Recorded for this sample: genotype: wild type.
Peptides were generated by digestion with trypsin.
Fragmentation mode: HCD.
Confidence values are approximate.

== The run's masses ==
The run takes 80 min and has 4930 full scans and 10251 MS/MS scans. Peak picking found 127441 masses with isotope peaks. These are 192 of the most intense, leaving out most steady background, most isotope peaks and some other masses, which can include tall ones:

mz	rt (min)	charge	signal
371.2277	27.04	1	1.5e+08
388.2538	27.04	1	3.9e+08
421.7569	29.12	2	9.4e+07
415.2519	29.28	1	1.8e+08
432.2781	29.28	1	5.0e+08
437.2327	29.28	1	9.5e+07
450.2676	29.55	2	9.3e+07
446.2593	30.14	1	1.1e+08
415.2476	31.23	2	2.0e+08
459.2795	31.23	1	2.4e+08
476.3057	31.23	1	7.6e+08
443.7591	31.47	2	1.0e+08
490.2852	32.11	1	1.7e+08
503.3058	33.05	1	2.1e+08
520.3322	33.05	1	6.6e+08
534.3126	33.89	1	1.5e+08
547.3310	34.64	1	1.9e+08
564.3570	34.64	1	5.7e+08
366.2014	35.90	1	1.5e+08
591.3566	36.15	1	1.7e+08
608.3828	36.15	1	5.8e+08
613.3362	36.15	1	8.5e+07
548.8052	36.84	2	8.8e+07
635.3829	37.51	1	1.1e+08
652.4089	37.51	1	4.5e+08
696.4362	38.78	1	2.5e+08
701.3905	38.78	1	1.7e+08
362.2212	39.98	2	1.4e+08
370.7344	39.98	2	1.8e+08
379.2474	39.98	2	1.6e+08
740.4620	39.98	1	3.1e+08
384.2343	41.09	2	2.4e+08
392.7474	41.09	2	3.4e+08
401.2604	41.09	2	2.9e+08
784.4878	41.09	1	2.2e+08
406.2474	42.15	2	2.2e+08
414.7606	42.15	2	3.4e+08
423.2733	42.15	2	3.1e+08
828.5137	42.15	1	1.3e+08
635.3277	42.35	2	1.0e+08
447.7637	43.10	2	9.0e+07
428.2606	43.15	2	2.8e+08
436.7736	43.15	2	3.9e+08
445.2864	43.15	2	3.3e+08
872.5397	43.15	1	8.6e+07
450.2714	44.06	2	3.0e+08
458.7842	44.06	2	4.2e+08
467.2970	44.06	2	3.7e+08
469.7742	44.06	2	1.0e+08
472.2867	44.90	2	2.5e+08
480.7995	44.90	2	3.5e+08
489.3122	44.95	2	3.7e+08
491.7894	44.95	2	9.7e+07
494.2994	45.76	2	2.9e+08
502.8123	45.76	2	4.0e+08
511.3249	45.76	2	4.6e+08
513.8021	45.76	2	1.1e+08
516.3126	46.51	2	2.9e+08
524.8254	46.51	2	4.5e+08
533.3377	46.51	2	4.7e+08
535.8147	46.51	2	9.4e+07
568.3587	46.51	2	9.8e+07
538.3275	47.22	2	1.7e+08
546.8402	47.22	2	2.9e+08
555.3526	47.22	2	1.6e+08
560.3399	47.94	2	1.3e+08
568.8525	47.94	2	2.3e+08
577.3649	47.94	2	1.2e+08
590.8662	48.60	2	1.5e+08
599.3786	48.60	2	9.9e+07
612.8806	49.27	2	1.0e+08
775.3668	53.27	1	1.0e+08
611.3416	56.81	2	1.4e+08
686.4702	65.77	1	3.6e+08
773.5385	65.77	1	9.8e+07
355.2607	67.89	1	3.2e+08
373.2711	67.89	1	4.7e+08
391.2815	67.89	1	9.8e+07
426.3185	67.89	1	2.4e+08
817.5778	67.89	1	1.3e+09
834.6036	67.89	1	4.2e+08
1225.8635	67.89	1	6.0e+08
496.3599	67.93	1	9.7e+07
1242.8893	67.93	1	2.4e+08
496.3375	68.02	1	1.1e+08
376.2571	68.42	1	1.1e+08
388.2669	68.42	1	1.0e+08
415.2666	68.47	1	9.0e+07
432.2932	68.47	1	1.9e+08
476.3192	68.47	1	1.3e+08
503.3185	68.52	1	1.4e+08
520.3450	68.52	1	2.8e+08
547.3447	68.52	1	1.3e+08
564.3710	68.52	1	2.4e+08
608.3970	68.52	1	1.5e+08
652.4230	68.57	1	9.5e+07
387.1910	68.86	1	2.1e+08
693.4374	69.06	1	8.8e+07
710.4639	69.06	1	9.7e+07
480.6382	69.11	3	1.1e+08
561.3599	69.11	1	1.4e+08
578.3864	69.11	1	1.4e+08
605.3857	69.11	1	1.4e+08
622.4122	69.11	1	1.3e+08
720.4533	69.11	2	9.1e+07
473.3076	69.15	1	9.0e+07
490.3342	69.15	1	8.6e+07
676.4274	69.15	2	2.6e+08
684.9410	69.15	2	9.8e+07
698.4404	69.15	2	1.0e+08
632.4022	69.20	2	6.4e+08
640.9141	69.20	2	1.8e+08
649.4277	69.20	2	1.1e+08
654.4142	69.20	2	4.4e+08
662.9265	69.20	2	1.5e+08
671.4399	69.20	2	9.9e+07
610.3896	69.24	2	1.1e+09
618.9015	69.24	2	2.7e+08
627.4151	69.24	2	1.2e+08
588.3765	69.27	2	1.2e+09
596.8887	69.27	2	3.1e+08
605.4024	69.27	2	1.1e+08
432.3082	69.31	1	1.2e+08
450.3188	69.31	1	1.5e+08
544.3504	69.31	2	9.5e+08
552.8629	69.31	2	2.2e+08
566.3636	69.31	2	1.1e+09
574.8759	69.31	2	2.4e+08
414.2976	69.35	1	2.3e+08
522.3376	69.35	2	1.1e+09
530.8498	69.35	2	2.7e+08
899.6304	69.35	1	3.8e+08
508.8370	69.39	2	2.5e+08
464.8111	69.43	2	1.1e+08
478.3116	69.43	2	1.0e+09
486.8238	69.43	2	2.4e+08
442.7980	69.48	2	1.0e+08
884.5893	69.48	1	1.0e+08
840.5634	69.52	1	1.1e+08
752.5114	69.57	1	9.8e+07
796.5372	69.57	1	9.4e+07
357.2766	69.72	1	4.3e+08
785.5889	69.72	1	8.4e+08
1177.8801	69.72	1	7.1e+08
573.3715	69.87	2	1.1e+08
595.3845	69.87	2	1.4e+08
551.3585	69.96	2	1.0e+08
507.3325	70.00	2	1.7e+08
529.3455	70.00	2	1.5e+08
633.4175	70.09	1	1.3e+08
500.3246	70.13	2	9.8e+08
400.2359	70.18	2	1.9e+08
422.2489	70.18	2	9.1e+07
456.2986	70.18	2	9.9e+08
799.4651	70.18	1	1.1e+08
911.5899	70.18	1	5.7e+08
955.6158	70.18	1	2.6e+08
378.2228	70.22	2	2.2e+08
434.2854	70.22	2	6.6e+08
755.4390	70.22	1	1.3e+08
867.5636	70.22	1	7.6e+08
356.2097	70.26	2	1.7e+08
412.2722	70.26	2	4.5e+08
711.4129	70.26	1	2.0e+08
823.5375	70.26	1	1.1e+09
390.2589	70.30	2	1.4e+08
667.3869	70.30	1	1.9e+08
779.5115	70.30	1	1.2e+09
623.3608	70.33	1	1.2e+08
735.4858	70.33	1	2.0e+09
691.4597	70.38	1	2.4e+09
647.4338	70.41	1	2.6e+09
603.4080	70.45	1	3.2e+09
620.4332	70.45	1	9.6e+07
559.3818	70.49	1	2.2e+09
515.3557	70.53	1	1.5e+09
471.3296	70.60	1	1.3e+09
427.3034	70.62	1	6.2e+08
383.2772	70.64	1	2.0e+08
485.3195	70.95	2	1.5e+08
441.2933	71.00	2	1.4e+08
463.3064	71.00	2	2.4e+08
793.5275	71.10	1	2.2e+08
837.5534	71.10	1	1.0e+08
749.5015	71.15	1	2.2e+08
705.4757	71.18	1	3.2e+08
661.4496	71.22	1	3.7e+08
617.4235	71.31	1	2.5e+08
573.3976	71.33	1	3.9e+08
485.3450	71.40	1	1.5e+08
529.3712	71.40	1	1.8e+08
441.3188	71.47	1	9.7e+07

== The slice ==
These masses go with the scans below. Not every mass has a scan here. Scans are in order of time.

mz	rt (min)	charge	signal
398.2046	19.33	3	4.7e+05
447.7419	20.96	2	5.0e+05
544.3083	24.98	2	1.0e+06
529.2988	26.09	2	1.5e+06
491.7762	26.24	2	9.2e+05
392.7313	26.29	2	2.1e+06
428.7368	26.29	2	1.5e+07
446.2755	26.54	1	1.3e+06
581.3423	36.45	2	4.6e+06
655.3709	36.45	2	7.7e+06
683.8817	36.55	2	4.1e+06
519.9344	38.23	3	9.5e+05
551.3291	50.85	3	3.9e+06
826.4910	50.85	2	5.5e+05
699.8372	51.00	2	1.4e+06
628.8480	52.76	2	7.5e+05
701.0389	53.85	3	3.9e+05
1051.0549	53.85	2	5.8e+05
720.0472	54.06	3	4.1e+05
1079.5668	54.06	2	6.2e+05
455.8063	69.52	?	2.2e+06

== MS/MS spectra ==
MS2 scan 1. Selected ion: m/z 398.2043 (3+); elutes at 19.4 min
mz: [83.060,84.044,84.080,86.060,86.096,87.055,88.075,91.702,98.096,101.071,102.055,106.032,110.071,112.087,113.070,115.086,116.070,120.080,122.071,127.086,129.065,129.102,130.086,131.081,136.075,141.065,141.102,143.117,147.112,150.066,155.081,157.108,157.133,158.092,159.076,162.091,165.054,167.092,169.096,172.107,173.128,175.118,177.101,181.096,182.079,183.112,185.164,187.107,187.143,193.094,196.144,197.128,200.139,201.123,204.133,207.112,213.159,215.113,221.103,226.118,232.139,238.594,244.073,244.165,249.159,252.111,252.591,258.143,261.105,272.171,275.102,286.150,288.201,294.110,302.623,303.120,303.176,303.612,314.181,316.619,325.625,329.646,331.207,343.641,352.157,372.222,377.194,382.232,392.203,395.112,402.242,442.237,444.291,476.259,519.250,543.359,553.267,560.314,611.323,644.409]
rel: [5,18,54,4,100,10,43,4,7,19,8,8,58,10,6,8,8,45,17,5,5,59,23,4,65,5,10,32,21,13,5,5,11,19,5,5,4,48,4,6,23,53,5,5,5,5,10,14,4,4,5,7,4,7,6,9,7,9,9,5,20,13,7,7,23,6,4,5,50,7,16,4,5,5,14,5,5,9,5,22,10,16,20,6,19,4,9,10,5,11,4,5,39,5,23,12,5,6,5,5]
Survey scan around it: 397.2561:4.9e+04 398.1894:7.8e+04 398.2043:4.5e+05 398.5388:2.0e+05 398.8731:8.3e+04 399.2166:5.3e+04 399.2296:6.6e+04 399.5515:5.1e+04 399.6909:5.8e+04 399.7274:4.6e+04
Marked peaks: 175.118 y1, 232.139 y2, 331.207 y3, 444.291 y4, 543.359 y5, 644.409 y6, 252.111 b2, 275.102 b4++, 325.625 b5++, 157.108 y1-H2O, 158.092 y1-NH3, 215.113 y2-NH3, 314.181 y3-NH3, 382.232 y7-H2O++, 316.619 b5-H2O++, 167.092 a1, 392.203 parent-H2O+++, 86.096 imm(L/I), 110.071 imm(H), 112.087 imm(R-NH3)
Peptide: (cam)-HGC(cam)HTVIVGR
Certainty: 0.30
Could also be: H(cam)GC(cam)HTVIVGR [0.30]; HGC(cam)H(cam)TVIVGR [0.05]
Too few site-determining ions to place the modification firmly.

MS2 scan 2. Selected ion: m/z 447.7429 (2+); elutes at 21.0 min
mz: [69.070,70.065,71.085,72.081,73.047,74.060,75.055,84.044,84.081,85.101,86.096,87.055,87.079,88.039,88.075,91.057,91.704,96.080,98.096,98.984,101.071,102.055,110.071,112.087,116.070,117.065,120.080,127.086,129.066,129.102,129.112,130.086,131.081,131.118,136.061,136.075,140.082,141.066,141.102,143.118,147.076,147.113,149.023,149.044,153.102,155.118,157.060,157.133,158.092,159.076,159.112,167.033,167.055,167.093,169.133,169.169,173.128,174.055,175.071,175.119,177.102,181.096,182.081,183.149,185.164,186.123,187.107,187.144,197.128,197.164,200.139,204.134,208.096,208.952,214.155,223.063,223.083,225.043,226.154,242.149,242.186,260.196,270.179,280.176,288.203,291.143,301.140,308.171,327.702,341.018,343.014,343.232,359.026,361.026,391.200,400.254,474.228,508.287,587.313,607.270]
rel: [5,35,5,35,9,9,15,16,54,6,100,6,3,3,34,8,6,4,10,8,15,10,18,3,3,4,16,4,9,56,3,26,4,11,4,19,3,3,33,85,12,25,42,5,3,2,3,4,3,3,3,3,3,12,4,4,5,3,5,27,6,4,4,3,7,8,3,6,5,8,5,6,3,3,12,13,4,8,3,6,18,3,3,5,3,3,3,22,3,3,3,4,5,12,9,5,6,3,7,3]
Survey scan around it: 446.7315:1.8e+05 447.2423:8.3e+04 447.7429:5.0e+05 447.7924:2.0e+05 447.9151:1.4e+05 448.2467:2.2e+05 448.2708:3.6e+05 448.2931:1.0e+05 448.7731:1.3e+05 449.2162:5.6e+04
Marked peaks: no assignments
Peptide: none found

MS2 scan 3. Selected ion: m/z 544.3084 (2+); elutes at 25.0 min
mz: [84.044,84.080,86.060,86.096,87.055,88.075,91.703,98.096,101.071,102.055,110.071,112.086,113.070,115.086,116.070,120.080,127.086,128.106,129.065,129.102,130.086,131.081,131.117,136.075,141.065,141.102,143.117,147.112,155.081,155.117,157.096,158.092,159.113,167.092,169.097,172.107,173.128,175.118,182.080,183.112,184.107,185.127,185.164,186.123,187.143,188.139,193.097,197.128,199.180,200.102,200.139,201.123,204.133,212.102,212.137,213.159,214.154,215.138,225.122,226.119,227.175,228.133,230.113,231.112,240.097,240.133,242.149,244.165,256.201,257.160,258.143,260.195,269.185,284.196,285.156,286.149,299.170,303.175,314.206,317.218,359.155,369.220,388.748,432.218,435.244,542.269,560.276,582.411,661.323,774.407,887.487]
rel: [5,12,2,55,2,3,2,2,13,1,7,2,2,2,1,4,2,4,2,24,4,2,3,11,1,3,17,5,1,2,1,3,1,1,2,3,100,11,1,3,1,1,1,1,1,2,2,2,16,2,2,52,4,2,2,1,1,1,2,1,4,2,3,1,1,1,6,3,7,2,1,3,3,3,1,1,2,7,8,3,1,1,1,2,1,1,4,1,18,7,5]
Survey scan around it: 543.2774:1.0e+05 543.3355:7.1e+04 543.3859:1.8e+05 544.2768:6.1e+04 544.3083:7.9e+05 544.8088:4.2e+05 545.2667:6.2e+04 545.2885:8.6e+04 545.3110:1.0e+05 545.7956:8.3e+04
Marked peaks: 175.118 y1, 303.175 y2, 432.218 y3, 560.276 y4, 661.323 y5, 774.407 y6, 887.487 y7, 201.123 b2, 314.206 b3, 158.092 y1-NH3, 286.149 y2-NH3, 542.269 y4-H2O, 435.244 y7-H2O++, 183.112 b2-H2O, 173.128 a2, 185.164 VI-CO internal, 187.143 IT-CO internal, 197.128 IT-H2O internal, 199.180 II-CO internal, 212.102 TQ-H2O internal, 213.159 VI internal, 215.138 IT internal, 227.175 II internal, 230.113 TQ internal, 359.155 TQE internal, 84.044 imm(E-H2O), 86.096 imm(L/I), 101.071 imm(Q), 102.055 imm(E), 112.086 imm(R-NH3)
Peptide: TVIITQEQR
Certainty: 0.99

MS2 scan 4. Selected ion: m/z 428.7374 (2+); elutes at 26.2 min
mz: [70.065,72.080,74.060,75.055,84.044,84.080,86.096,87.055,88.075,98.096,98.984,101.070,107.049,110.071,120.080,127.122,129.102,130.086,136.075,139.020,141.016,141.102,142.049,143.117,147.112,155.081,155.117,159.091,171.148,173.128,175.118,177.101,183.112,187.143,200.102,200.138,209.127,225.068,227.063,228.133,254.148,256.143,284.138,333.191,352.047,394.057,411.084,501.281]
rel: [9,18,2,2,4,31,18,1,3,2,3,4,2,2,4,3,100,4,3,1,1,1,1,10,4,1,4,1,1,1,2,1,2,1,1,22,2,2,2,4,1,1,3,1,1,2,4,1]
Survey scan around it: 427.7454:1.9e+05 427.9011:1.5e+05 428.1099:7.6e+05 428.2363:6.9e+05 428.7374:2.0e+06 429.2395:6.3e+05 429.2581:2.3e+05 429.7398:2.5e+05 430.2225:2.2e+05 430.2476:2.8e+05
Marked peaks: 147.112 y1, 333.191 y2, 501.281 y4, 228.133 b2, 130.086 y1-NH3, 129.102 a1, 200.138 a2, 200.102 AQ internal, 256.143 PW-CO internal, 284.138 PW internal, 70.065 imm(P), 72.080 imm(V), 84.044 imm(Q-NH3), 84.080 imm(K-NH3), 101.070 imm(Q), 159.091 imm(W)
Peptide: (cam)-VAQAPWK
Certainty: 0.25

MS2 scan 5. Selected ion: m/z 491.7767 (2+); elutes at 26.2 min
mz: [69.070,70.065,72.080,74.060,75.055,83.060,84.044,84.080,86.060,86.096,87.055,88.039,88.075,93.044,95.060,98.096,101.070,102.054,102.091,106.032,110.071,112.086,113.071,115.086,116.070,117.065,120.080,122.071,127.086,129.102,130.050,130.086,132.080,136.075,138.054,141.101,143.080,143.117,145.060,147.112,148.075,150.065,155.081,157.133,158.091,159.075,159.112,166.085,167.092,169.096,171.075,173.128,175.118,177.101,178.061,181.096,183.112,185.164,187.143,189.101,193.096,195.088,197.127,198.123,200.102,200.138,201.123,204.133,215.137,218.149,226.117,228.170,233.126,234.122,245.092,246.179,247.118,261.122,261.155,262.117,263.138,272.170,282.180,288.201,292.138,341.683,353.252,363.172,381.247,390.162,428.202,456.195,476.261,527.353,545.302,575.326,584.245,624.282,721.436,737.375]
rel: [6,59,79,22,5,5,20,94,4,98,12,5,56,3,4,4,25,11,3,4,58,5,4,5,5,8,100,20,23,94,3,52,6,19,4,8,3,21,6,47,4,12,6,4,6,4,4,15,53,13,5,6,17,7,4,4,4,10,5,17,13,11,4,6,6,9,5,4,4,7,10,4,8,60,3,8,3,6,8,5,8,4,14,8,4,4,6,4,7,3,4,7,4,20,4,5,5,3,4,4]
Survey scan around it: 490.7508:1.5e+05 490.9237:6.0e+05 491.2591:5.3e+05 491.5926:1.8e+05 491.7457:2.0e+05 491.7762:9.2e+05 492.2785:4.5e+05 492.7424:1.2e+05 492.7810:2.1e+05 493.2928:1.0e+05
Marked peaks: 147.112 y1, 246.179 y2, 527.353 y5, 721.436 y7, 262.117 b2, 456.195 b4, 624.282 b6, 737.375 b7, 129.102 y1-H2O, 130.086 y1-NH3, 228.170 y2-H2O, 87.055 a1, 234.122 a2, 428.202 a4, 141.101 PA-CO internal, 167.092 GH-CO internal, 169.096 PA internal, 195.088 GH internal, 282.180 PAL internal, 292.138 GHP internal, 381.247 PALV internal, 70.065 imm(P), 72.080 imm(V), 84.080 imm(K-NH3), 86.096 imm(L/I), 110.071 imm(H), 120.080 imm(F)
Peptide: (cam)-GFGHPALVK
Certainty: 0.30
Could also be: GFGH(cam)PALVK [0.05]
Too few site-determining ions to place the modification firmly.

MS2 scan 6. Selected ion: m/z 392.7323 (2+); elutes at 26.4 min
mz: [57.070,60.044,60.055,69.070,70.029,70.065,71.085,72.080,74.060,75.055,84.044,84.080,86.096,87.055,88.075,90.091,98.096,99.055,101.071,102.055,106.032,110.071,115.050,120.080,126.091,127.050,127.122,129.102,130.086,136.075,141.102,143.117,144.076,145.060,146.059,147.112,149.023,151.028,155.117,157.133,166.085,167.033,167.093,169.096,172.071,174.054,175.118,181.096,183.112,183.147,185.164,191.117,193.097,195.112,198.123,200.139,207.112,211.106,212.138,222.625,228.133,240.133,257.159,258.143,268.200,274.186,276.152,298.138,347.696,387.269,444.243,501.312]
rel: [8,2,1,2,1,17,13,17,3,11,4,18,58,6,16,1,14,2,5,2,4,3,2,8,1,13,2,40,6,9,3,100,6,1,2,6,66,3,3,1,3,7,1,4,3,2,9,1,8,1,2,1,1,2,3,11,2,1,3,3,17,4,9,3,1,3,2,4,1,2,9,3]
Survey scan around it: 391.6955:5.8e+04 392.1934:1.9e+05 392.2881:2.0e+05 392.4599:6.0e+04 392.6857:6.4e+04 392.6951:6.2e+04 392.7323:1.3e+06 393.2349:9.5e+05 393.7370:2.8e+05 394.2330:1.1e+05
Marked peaks: 147.112 y1, 276.152 y2, 444.243 y4, 222.625 y4++, 228.133 b2, 129.102 y1-H2O, 130.086 y1-NH3, 258.143 y2-H2O, 143.117 a1, 200.139 a2, 298.138 PAE internal, 70.065 imm(P), 84.044 imm(E-H2O), 84.080 imm(K-NH3), 86.096 imm(L/I), 102.055 imm(E)
Peptide: (cam)-LGIPAEK
Certainty: 0.30

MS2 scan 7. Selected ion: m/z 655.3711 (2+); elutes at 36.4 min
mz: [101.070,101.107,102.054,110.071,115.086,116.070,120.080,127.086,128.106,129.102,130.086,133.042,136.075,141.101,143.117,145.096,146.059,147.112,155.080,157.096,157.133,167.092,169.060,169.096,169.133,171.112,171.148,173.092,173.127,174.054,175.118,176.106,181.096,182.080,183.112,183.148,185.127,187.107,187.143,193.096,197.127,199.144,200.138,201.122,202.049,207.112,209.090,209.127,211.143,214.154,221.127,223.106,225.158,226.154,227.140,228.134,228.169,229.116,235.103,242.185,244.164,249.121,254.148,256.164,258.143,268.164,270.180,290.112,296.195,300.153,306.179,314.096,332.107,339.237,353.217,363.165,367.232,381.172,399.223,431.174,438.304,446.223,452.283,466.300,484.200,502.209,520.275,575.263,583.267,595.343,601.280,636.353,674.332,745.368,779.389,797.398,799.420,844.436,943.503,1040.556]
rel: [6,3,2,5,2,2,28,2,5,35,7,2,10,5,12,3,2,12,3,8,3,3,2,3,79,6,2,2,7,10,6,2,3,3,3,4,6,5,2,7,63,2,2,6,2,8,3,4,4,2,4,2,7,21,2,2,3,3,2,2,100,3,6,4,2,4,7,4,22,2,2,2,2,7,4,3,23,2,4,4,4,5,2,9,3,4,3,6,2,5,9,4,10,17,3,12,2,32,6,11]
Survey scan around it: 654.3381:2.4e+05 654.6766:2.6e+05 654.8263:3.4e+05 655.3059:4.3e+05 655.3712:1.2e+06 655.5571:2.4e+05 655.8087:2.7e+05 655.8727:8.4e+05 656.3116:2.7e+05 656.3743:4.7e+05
Marked peaks: 147.112 y1, 244.164 y2, 446.223 y4, 575.263 y5, 674.332 y6, 745.368 y7, 844.436 y8, 943.503 y9, 1040.556 y10, 157.096 b2, 270.180 b3, 367.232 b4, 466.300 b5, 130.086 y1-NH3, 226.154 y2-H2O, 227.140 y2-NH3, 129.102 a2, 242.185 a3, 339.237 a4, 438.304 a5, 268.164 GIP internal, 296.195 PVV internal, 300.153 AVE internal, 314.096 ESD-H2O internal, 332.107 ESD internal, 399.223 VAVE internal, 431.174 VESD internal, 595.343 PVVAVE internal, 101.107 imm(K), 102.054 imm(E)
Peptide: VGIPVVAVESDPK
Certainty: 0.99

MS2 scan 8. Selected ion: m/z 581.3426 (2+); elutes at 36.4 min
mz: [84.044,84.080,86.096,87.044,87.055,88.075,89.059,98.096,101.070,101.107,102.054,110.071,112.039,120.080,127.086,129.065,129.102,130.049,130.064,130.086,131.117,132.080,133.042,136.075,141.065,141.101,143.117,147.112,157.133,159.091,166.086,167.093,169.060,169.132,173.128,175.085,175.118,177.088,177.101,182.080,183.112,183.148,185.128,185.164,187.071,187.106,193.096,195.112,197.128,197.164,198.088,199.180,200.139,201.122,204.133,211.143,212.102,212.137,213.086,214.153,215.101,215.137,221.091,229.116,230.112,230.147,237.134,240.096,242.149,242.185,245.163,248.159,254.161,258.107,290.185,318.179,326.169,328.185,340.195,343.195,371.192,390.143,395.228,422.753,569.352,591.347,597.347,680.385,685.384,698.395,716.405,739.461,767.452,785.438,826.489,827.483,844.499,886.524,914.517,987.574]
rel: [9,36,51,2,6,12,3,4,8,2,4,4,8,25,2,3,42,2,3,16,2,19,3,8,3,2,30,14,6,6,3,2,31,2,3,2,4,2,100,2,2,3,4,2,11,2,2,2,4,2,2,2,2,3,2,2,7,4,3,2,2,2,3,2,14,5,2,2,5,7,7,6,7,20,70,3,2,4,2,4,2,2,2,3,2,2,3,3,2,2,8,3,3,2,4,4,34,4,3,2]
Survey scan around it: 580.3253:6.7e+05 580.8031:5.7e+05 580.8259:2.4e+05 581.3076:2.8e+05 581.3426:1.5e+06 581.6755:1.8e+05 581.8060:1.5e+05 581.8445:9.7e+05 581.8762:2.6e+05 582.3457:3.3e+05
Marked peaks: 147.112 y1, 248.159 y2, 395.228 y3, 591.347 y5, 844.499 y7, 422.753 y7++, 318.179 b2, 767.452 b6, 914.517 b7, 129.102 y1-H2O, 130.086 y1-NH3, 230.147 y2-H2O, 826.489 y7-H2O, 177.101 a1, 290.185 a2, 739.461 a6, 886.524 a7, 169.132 PV-CO internal, 183.148 LP-CO internal, 197.128 PV internal, 211.143 LP internal, 254.161 PR internal, 597.347 PRPVF internal, 698.395 PRPVFT internal, 84.080 imm(K-NH3), 86.096 imm(L/I), 101.107 imm(K), 120.080 imm(F)
Peptide: (cam)-FLPRPVFTK
Certainty: 0.40

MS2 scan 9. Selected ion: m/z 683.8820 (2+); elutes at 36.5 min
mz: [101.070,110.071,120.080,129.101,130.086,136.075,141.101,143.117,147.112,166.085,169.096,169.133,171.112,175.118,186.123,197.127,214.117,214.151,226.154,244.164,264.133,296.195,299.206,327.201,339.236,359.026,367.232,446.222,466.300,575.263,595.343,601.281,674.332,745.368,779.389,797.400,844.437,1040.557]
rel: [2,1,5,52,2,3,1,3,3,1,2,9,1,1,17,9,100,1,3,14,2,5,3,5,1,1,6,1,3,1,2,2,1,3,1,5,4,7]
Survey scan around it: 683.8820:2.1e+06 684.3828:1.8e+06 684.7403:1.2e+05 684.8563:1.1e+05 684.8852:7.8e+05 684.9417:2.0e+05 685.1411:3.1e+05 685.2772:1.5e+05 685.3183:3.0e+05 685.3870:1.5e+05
Against scan 7, the neutral mass is about 57.02 Da heavier. Recurring here: scan 7's y1, y2, y4, y5, y6, y7, y8 and y10. Shifted by that mass: scan 7's b2 to 214.117, b3 to 327.201.
Marked peaks: 147.112 y1, 244.164 y2, 446.222 y4, 575.263 y5, 674.332 y6, 745.368 y7, 844.437 y8, 1040.557 y10, 214.117 b2, 327.201 b3, 130.086 y1-NH3, 226.154 y2-H2O, 129.101 a1, 186.123 a2, 299.206 a3, 143.117 GI-CO internal, 169.133 PV-CO internal, 171.112 GI internal, 197.127 PV internal, 296.195 PVV internal, 367.232 GIPV internal, 466.300 PVVAV internal, 595.343 PVVAVE internal
Peptide: (cam)-VGIPVVAVESDPK
Certainty: 0.70

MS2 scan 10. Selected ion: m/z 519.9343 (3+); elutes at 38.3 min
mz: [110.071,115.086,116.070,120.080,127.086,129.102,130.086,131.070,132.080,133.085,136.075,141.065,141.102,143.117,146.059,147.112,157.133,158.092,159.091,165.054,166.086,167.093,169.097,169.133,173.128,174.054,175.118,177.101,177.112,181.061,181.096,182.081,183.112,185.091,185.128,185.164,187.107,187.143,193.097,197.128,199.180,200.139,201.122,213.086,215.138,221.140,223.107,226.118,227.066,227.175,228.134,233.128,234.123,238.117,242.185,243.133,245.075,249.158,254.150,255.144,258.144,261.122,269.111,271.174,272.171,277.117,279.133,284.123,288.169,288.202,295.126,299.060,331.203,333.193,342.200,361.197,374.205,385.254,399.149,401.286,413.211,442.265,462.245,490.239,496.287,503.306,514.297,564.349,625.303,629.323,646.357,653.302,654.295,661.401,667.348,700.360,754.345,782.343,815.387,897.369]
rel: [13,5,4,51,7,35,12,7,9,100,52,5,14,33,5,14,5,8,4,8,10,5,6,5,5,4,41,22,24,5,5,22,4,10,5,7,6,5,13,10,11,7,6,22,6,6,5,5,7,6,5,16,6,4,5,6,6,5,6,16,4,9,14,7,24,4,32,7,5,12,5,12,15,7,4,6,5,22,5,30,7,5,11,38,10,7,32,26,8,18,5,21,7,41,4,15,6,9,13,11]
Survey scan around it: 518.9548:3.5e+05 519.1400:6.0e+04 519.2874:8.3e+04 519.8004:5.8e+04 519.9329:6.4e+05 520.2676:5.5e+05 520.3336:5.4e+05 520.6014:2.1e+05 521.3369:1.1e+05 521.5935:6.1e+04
Marked peaks: 175.118 y1, 272.171 y2, 385.254 y3, 514.297 y4, 629.323 y5, 700.360 y6, 815.387 y7, 333.193 b2, 646.357 b5, 158.092 y1-NH3, 255.144 y2-NH3, 496.287 y4-H2O, 177.101 a1, 284.123 APD internal, 399.149 PDAD internal, 442.265 KLEA internal, 120.080 imm(F)
Peptide: (cam)-FKLEAPDADELPR
Certainty: 0.75

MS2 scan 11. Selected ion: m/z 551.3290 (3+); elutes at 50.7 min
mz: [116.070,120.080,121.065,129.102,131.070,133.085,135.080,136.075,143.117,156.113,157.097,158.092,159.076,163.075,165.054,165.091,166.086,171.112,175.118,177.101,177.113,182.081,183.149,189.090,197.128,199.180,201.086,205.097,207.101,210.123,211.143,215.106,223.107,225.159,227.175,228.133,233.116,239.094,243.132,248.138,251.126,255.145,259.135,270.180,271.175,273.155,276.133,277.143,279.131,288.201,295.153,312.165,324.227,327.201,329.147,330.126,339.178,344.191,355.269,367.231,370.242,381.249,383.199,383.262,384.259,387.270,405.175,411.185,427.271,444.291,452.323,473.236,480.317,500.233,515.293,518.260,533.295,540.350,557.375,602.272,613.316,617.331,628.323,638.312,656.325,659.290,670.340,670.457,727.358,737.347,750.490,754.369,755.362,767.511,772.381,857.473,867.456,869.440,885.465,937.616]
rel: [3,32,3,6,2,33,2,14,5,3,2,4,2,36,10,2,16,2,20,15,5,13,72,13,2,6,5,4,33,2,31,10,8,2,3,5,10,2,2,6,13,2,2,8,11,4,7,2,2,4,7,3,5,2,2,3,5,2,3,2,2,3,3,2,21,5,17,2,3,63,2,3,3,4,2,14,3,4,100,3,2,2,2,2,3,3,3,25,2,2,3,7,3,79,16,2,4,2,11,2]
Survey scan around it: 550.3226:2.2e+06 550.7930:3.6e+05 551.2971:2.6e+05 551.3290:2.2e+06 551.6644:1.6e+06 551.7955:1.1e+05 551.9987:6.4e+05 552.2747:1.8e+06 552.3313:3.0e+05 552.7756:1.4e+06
Marked peaks: 175.118 y1, 288.201 y2, 387.270 y3, 444.291 y4, 557.375 y5, 670.457 y6, 767.511 y7, 384.259 y7++, 937.616 y9, 273.155 b2, 344.191 b3, 473.236 b4, 602.272 b5, 772.381 b7, 885.465 b8, 158.092 y1-NH3, 271.175 y2-NH3, 370.242 y3-NH3, 540.350 y5-NH3, 750.490 y7-NH3, 255.145 b2-H2O, 754.369 b7-H2O, 867.456 b8-H2O, 857.473 a8, 129.102 GV-CO internal, 143.117 LG-CO internal, 157.097 GV internal, 171.112 LG internal, 183.149 LP-CO internal, 199.180 IL-CO internal, 201.086 AE internal, 211.143 LP internal, 227.175 IL internal, 243.132 EL internal, 270.180 LGV internal, 324.227 LPI internal, 330.126 AEE internal, 381.249 LGLP internal, 383.262 ILGV internal, 480.317 PILGV internal
Peptide: (cam)-SKAEELGLPILGVLR
Certainty: 0.70

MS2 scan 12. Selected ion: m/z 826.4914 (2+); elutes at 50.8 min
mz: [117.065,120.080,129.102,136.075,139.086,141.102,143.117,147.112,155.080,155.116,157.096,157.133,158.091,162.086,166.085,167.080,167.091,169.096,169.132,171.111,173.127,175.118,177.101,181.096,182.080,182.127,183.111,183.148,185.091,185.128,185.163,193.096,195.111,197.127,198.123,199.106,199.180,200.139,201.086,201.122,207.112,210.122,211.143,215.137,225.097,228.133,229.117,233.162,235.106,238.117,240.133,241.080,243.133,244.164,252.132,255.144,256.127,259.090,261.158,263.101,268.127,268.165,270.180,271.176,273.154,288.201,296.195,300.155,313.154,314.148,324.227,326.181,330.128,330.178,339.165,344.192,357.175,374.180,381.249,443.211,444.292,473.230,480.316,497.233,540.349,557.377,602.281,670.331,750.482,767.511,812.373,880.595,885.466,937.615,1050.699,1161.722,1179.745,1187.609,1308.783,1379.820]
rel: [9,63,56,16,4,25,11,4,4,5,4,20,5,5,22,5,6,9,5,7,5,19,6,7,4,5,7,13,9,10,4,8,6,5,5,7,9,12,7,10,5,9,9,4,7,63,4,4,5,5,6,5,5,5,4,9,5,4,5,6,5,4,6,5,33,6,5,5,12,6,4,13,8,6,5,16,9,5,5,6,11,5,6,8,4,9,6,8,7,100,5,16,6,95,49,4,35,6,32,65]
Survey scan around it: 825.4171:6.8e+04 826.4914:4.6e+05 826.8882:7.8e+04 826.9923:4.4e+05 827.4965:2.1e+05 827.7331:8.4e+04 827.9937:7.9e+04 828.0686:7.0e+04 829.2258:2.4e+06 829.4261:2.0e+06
Marked peaks: 175.118 y1, 288.201 y2, 444.292 y4, 557.377 y5, 767.511 y7, 880.595 y8, 937.615 y9, 1050.699 y10, 1179.745 y11, 1308.783 y12, 1379.820 y13, 273.154 b2, 344.192 b3, 473.230 b4, 602.281 b5, 885.466 b8, 158.091 y1-NH3, 271.176 y2-NH3, 540.349 y5-NH3, 750.482 y7-NH3, 1161.722 y11-H2O, 255.144 b2-H2O, 256.127 b2-NH3, 326.181 b3-H2O, 117.065 a1, 129.102 GV-CO internal, 143.117 LG-CO internal, 157.096 GV internal, 171.111 LG internal, 183.148 LP-CO internal, 200.139 KA internal, 201.086 AE internal, 211.143 LP internal, 215.137 EL-CO internal, 241.080 EE-H2O internal, 243.133 EL internal, 259.090 EE internal, 268.165 GLP internal, 270.180 LGV internal, 300.155 ELG internal, 324.227 LPI internal, 330.128 AEE internal, 381.249 LGLP internal, 443.211 AEEL internal, 480.316 PILGV internal
Peptide: (cam)-SKAEELGLPILGVLR
Certainty: 0.70

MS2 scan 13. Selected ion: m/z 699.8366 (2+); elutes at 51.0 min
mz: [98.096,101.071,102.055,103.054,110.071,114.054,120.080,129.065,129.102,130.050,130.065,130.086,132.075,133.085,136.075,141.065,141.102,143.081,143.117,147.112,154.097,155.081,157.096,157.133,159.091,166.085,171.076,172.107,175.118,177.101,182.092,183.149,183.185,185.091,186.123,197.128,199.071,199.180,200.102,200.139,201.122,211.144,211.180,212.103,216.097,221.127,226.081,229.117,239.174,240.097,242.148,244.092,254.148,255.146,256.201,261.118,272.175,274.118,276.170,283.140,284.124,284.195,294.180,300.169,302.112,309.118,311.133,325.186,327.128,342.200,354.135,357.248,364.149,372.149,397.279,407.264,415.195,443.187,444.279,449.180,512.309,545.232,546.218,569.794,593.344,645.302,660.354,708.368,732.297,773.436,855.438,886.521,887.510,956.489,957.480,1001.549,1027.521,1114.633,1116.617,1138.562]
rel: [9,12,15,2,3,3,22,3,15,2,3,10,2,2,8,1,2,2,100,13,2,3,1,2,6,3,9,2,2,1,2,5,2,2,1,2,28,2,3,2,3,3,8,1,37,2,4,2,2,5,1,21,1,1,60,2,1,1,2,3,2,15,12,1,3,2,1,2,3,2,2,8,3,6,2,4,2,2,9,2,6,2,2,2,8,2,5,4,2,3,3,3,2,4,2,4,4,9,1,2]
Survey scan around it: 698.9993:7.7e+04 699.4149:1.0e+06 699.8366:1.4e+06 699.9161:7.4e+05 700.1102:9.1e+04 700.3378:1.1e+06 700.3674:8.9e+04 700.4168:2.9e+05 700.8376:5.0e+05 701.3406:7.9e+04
Marked peaks: 147.112 y1, 294.180 y2, 407.264 y3, 593.344 y4, 708.368 y5, 855.438 y6, 956.489 y7, 1027.521 y8, 244.092 b2, 372.149 b3, 443.187 b4, 129.102 y1-H2O, 130.086 y1-NH3, 276.170 y2-H2O, 1138.562 y9-NH3, 226.081 b2-H2O, 354.135 b3-H2O, 216.097 a2, 415.195 a4, 364.149 TFD internal, 449.180 FDW internal, 101.071 imm(Q), 102.055 imm(E), 120.080 imm(F), 159.091 imm(W)
Peptide: (cam)-GEQATFDWLFK
Certainty: 0.70

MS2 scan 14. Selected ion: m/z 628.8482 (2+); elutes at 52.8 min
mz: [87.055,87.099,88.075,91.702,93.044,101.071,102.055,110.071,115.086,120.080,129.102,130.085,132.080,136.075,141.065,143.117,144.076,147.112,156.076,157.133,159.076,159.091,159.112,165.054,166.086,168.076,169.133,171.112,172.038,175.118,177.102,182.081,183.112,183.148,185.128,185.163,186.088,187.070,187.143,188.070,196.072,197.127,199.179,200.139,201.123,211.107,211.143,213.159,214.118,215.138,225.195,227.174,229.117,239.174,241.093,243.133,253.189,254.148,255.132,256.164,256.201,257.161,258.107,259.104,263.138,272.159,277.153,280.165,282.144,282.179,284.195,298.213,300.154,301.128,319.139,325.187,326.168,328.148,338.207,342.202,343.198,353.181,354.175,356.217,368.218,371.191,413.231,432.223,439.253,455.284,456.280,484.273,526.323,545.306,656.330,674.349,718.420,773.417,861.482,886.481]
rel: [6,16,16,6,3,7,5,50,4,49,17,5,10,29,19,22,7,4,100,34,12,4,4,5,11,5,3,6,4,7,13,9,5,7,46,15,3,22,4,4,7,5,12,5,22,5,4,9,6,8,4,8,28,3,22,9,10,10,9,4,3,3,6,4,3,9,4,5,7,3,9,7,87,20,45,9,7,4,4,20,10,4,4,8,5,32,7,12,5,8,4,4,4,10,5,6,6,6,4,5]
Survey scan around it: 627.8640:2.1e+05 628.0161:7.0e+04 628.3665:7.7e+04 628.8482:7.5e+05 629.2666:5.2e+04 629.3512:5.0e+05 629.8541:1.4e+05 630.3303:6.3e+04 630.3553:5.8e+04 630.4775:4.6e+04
Marked peaks: 156.076 y1, 319.139 y2, 432.223 y3, 545.306 y4, 674.349 y5, 773.417 y6, 187.070 b2, 300.154 b3, 371.191 b4, 484.273 b5, 301.128 y2-H2O, 282.144 b3-H2O, 353.181 b4-H2O, 159.076 a2, 272.159 a3, 343.198 a4, 456.280 a5, 284.195 ALV internal, 298.213 IAL internal, 338.207 ELL-H2O internal, 342.202 LVE internal, 356.217 ELL internal, 455.284 LVEL internal, 102.055 imm(E), 110.071 imm(H), 136.075 imm(Y)
Peptide: ADIALVELLYH
Certainty: 0.99

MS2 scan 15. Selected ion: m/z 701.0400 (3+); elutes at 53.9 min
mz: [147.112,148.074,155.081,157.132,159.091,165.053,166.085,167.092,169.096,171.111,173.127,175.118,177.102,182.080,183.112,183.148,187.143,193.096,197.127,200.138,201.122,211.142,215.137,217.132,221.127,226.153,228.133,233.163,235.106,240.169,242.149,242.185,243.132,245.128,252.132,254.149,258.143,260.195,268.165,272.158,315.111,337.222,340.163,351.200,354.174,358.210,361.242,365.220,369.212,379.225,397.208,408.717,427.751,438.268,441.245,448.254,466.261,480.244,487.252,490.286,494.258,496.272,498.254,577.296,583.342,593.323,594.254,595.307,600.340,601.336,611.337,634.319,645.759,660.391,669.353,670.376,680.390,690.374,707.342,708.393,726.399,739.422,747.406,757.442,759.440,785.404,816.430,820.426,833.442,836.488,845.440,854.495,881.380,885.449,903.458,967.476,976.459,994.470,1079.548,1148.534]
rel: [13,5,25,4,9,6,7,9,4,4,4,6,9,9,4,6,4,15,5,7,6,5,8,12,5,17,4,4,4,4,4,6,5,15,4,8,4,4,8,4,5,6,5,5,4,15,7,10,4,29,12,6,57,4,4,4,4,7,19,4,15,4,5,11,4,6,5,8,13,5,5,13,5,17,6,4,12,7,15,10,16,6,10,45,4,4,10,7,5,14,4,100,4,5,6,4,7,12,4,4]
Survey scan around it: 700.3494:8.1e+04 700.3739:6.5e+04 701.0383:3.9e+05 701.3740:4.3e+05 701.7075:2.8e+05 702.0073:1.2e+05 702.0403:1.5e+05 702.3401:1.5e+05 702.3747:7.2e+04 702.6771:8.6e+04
Marked peaks: 147.112 y1, 260.195 y2, 361.242 y3, 490.286 y4, 660.391 y6, 757.442 y7, 379.225 y7++, 854.495 y8, 427.751 y8++, 211.142 b2, 358.210 b3, 600.340 b5, 747.406 b6, 994.470 b8, 1148.534 b10, 242.185 y2-H2O, 739.422 y7-H2O, 836.488 y8-H2O, 816.430 b7-H2O, 976.459 b8-H2O, 183.148 a2, 155.081 PG internal, 171.111 GL internal, 187.143 TL-CO internal, 197.127 VP internal, 215.137 TL internal, 217.132 PF-CO internal, 235.106 FS internal, 243.132 LE internal, 245.128 PF internal, 252.132 PPG internal, 254.149 PGV internal, 268.165 PGL internal, 315.111 C(cam)PG internal, 351.200 PGVP internal, 397.208 PGLE internal, 448.254 PGVPP internal, 487.252 PFLE internal, 494.258 PPGLE internal, 498.254 PGLET internal, 595.307 PPGLET internal, 611.337 PGLETL internal, 634.319 PFLEF internal
Peptide: IPFLEFSC(cam)PGVPPGLETLK
Certainty: 0.99

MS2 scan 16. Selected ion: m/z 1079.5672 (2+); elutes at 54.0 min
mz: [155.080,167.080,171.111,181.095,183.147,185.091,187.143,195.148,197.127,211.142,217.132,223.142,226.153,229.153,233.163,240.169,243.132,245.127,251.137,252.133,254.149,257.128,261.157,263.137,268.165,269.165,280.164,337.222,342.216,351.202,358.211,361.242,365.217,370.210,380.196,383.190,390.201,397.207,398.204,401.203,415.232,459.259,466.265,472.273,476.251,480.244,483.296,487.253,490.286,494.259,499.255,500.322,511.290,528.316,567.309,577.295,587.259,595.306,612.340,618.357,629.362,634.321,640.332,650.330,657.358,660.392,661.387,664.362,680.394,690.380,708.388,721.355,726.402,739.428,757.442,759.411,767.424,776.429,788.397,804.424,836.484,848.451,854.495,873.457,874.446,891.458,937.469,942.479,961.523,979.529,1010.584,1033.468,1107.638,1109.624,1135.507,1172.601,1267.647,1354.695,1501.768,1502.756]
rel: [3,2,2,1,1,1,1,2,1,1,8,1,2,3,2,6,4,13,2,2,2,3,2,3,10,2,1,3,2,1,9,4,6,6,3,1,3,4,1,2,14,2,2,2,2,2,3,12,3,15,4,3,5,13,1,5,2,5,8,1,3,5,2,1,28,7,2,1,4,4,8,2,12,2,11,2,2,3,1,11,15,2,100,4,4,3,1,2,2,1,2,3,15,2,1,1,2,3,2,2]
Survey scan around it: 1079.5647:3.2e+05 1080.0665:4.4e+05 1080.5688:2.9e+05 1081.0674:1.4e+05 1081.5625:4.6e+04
Relative to scan 15, the neutral mass is about 57.02 Da heavier. Recurring here: scan 15's y3, y4, y6, y7 and y8. Moved by the same mass: that scan's b2 to 268.165, b3 to 415.232, b5 to 657.358, b6 to 804.424.
Marked peaks: 361.242 y3, 490.286 y4, 660.392 y6, 757.442 y7, 854.495 y8, 1010.584 y10, 1107.638 y11, 1354.695 y13, 1501.768 y14, 171.111 b1, 268.165 b2, 415.232 b3, 528.316 b4, 657.358 b5, 804.424 b6, 891.458 b7, 472.273 y4-H2O, 739.428 y7-H2O, 836.484 y8-H2O, 937.469 y17-NH3++, 1033.468 b8-H2O, 240.169 a2, 500.322 a4, 629.362 a5, 776.429 a6, 155.080 PG internal, 197.127 VP internal, 217.132 PF-CO internal, 233.163 FL-CO internal, 243.132 LE internal, 245.127 PF internal, 252.133 PPG internal, 254.149 PGV internal, 261.157 FL internal, 351.202 PGVP internal, 358.211 PFL internal, 365.217 PPGL internal, 390.201 FLE internal, 397.207 PGLE internal, 401.203 GLET internal, 487.253 PFLE internal, 494.259 PPGLE internal, 595.306 PPGLET internal, 634.321 PFLEF internal, 721.355 PFLEFS internal
Peptide: (cam)-IPFLEFSC(cam)PGVPPGLETLK
Certainty: 0.90

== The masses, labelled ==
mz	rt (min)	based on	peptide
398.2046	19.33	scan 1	(cam)-HGC(cam)HTVIVGR (only a guess)
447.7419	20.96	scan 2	no label
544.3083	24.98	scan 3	TVIITQEQR
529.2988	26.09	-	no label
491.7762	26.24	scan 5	(cam)-GFGHPALVK (only a guess)
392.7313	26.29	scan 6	(cam)-LGIPAEK (only a guess)
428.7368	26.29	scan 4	(cam)-VAQAPWK (only a guess)
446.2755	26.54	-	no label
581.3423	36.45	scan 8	(cam)-FLPRPVFTK (only a guess)
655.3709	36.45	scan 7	VGIPVVAVESDPK
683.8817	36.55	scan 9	(cam)-VGIPVVAVESDPK (uncertain)
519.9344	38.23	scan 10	(cam)-FKLEAPDADELPR (uncertain)
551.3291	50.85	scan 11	(cam)-SKAEELGLPILGVLR (uncertain)
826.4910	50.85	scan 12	(cam)-SKAEELGLPILGVLR (uncertain)
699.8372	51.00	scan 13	(cam)-GEQATFDWLFK (uncertain)
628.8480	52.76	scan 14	ADIALVELLYH
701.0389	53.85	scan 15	IPFLEFSC(cam)PGVPPGLETLK
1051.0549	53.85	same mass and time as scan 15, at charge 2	IPFLEFSC(cam)PGVPPGLETLK
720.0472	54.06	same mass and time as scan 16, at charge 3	(cam)-IPFLEFSC(cam)PGVPPGLETLK
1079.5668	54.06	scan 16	(cam)-IPFLEFSC(cam)PGVPPGLETLK
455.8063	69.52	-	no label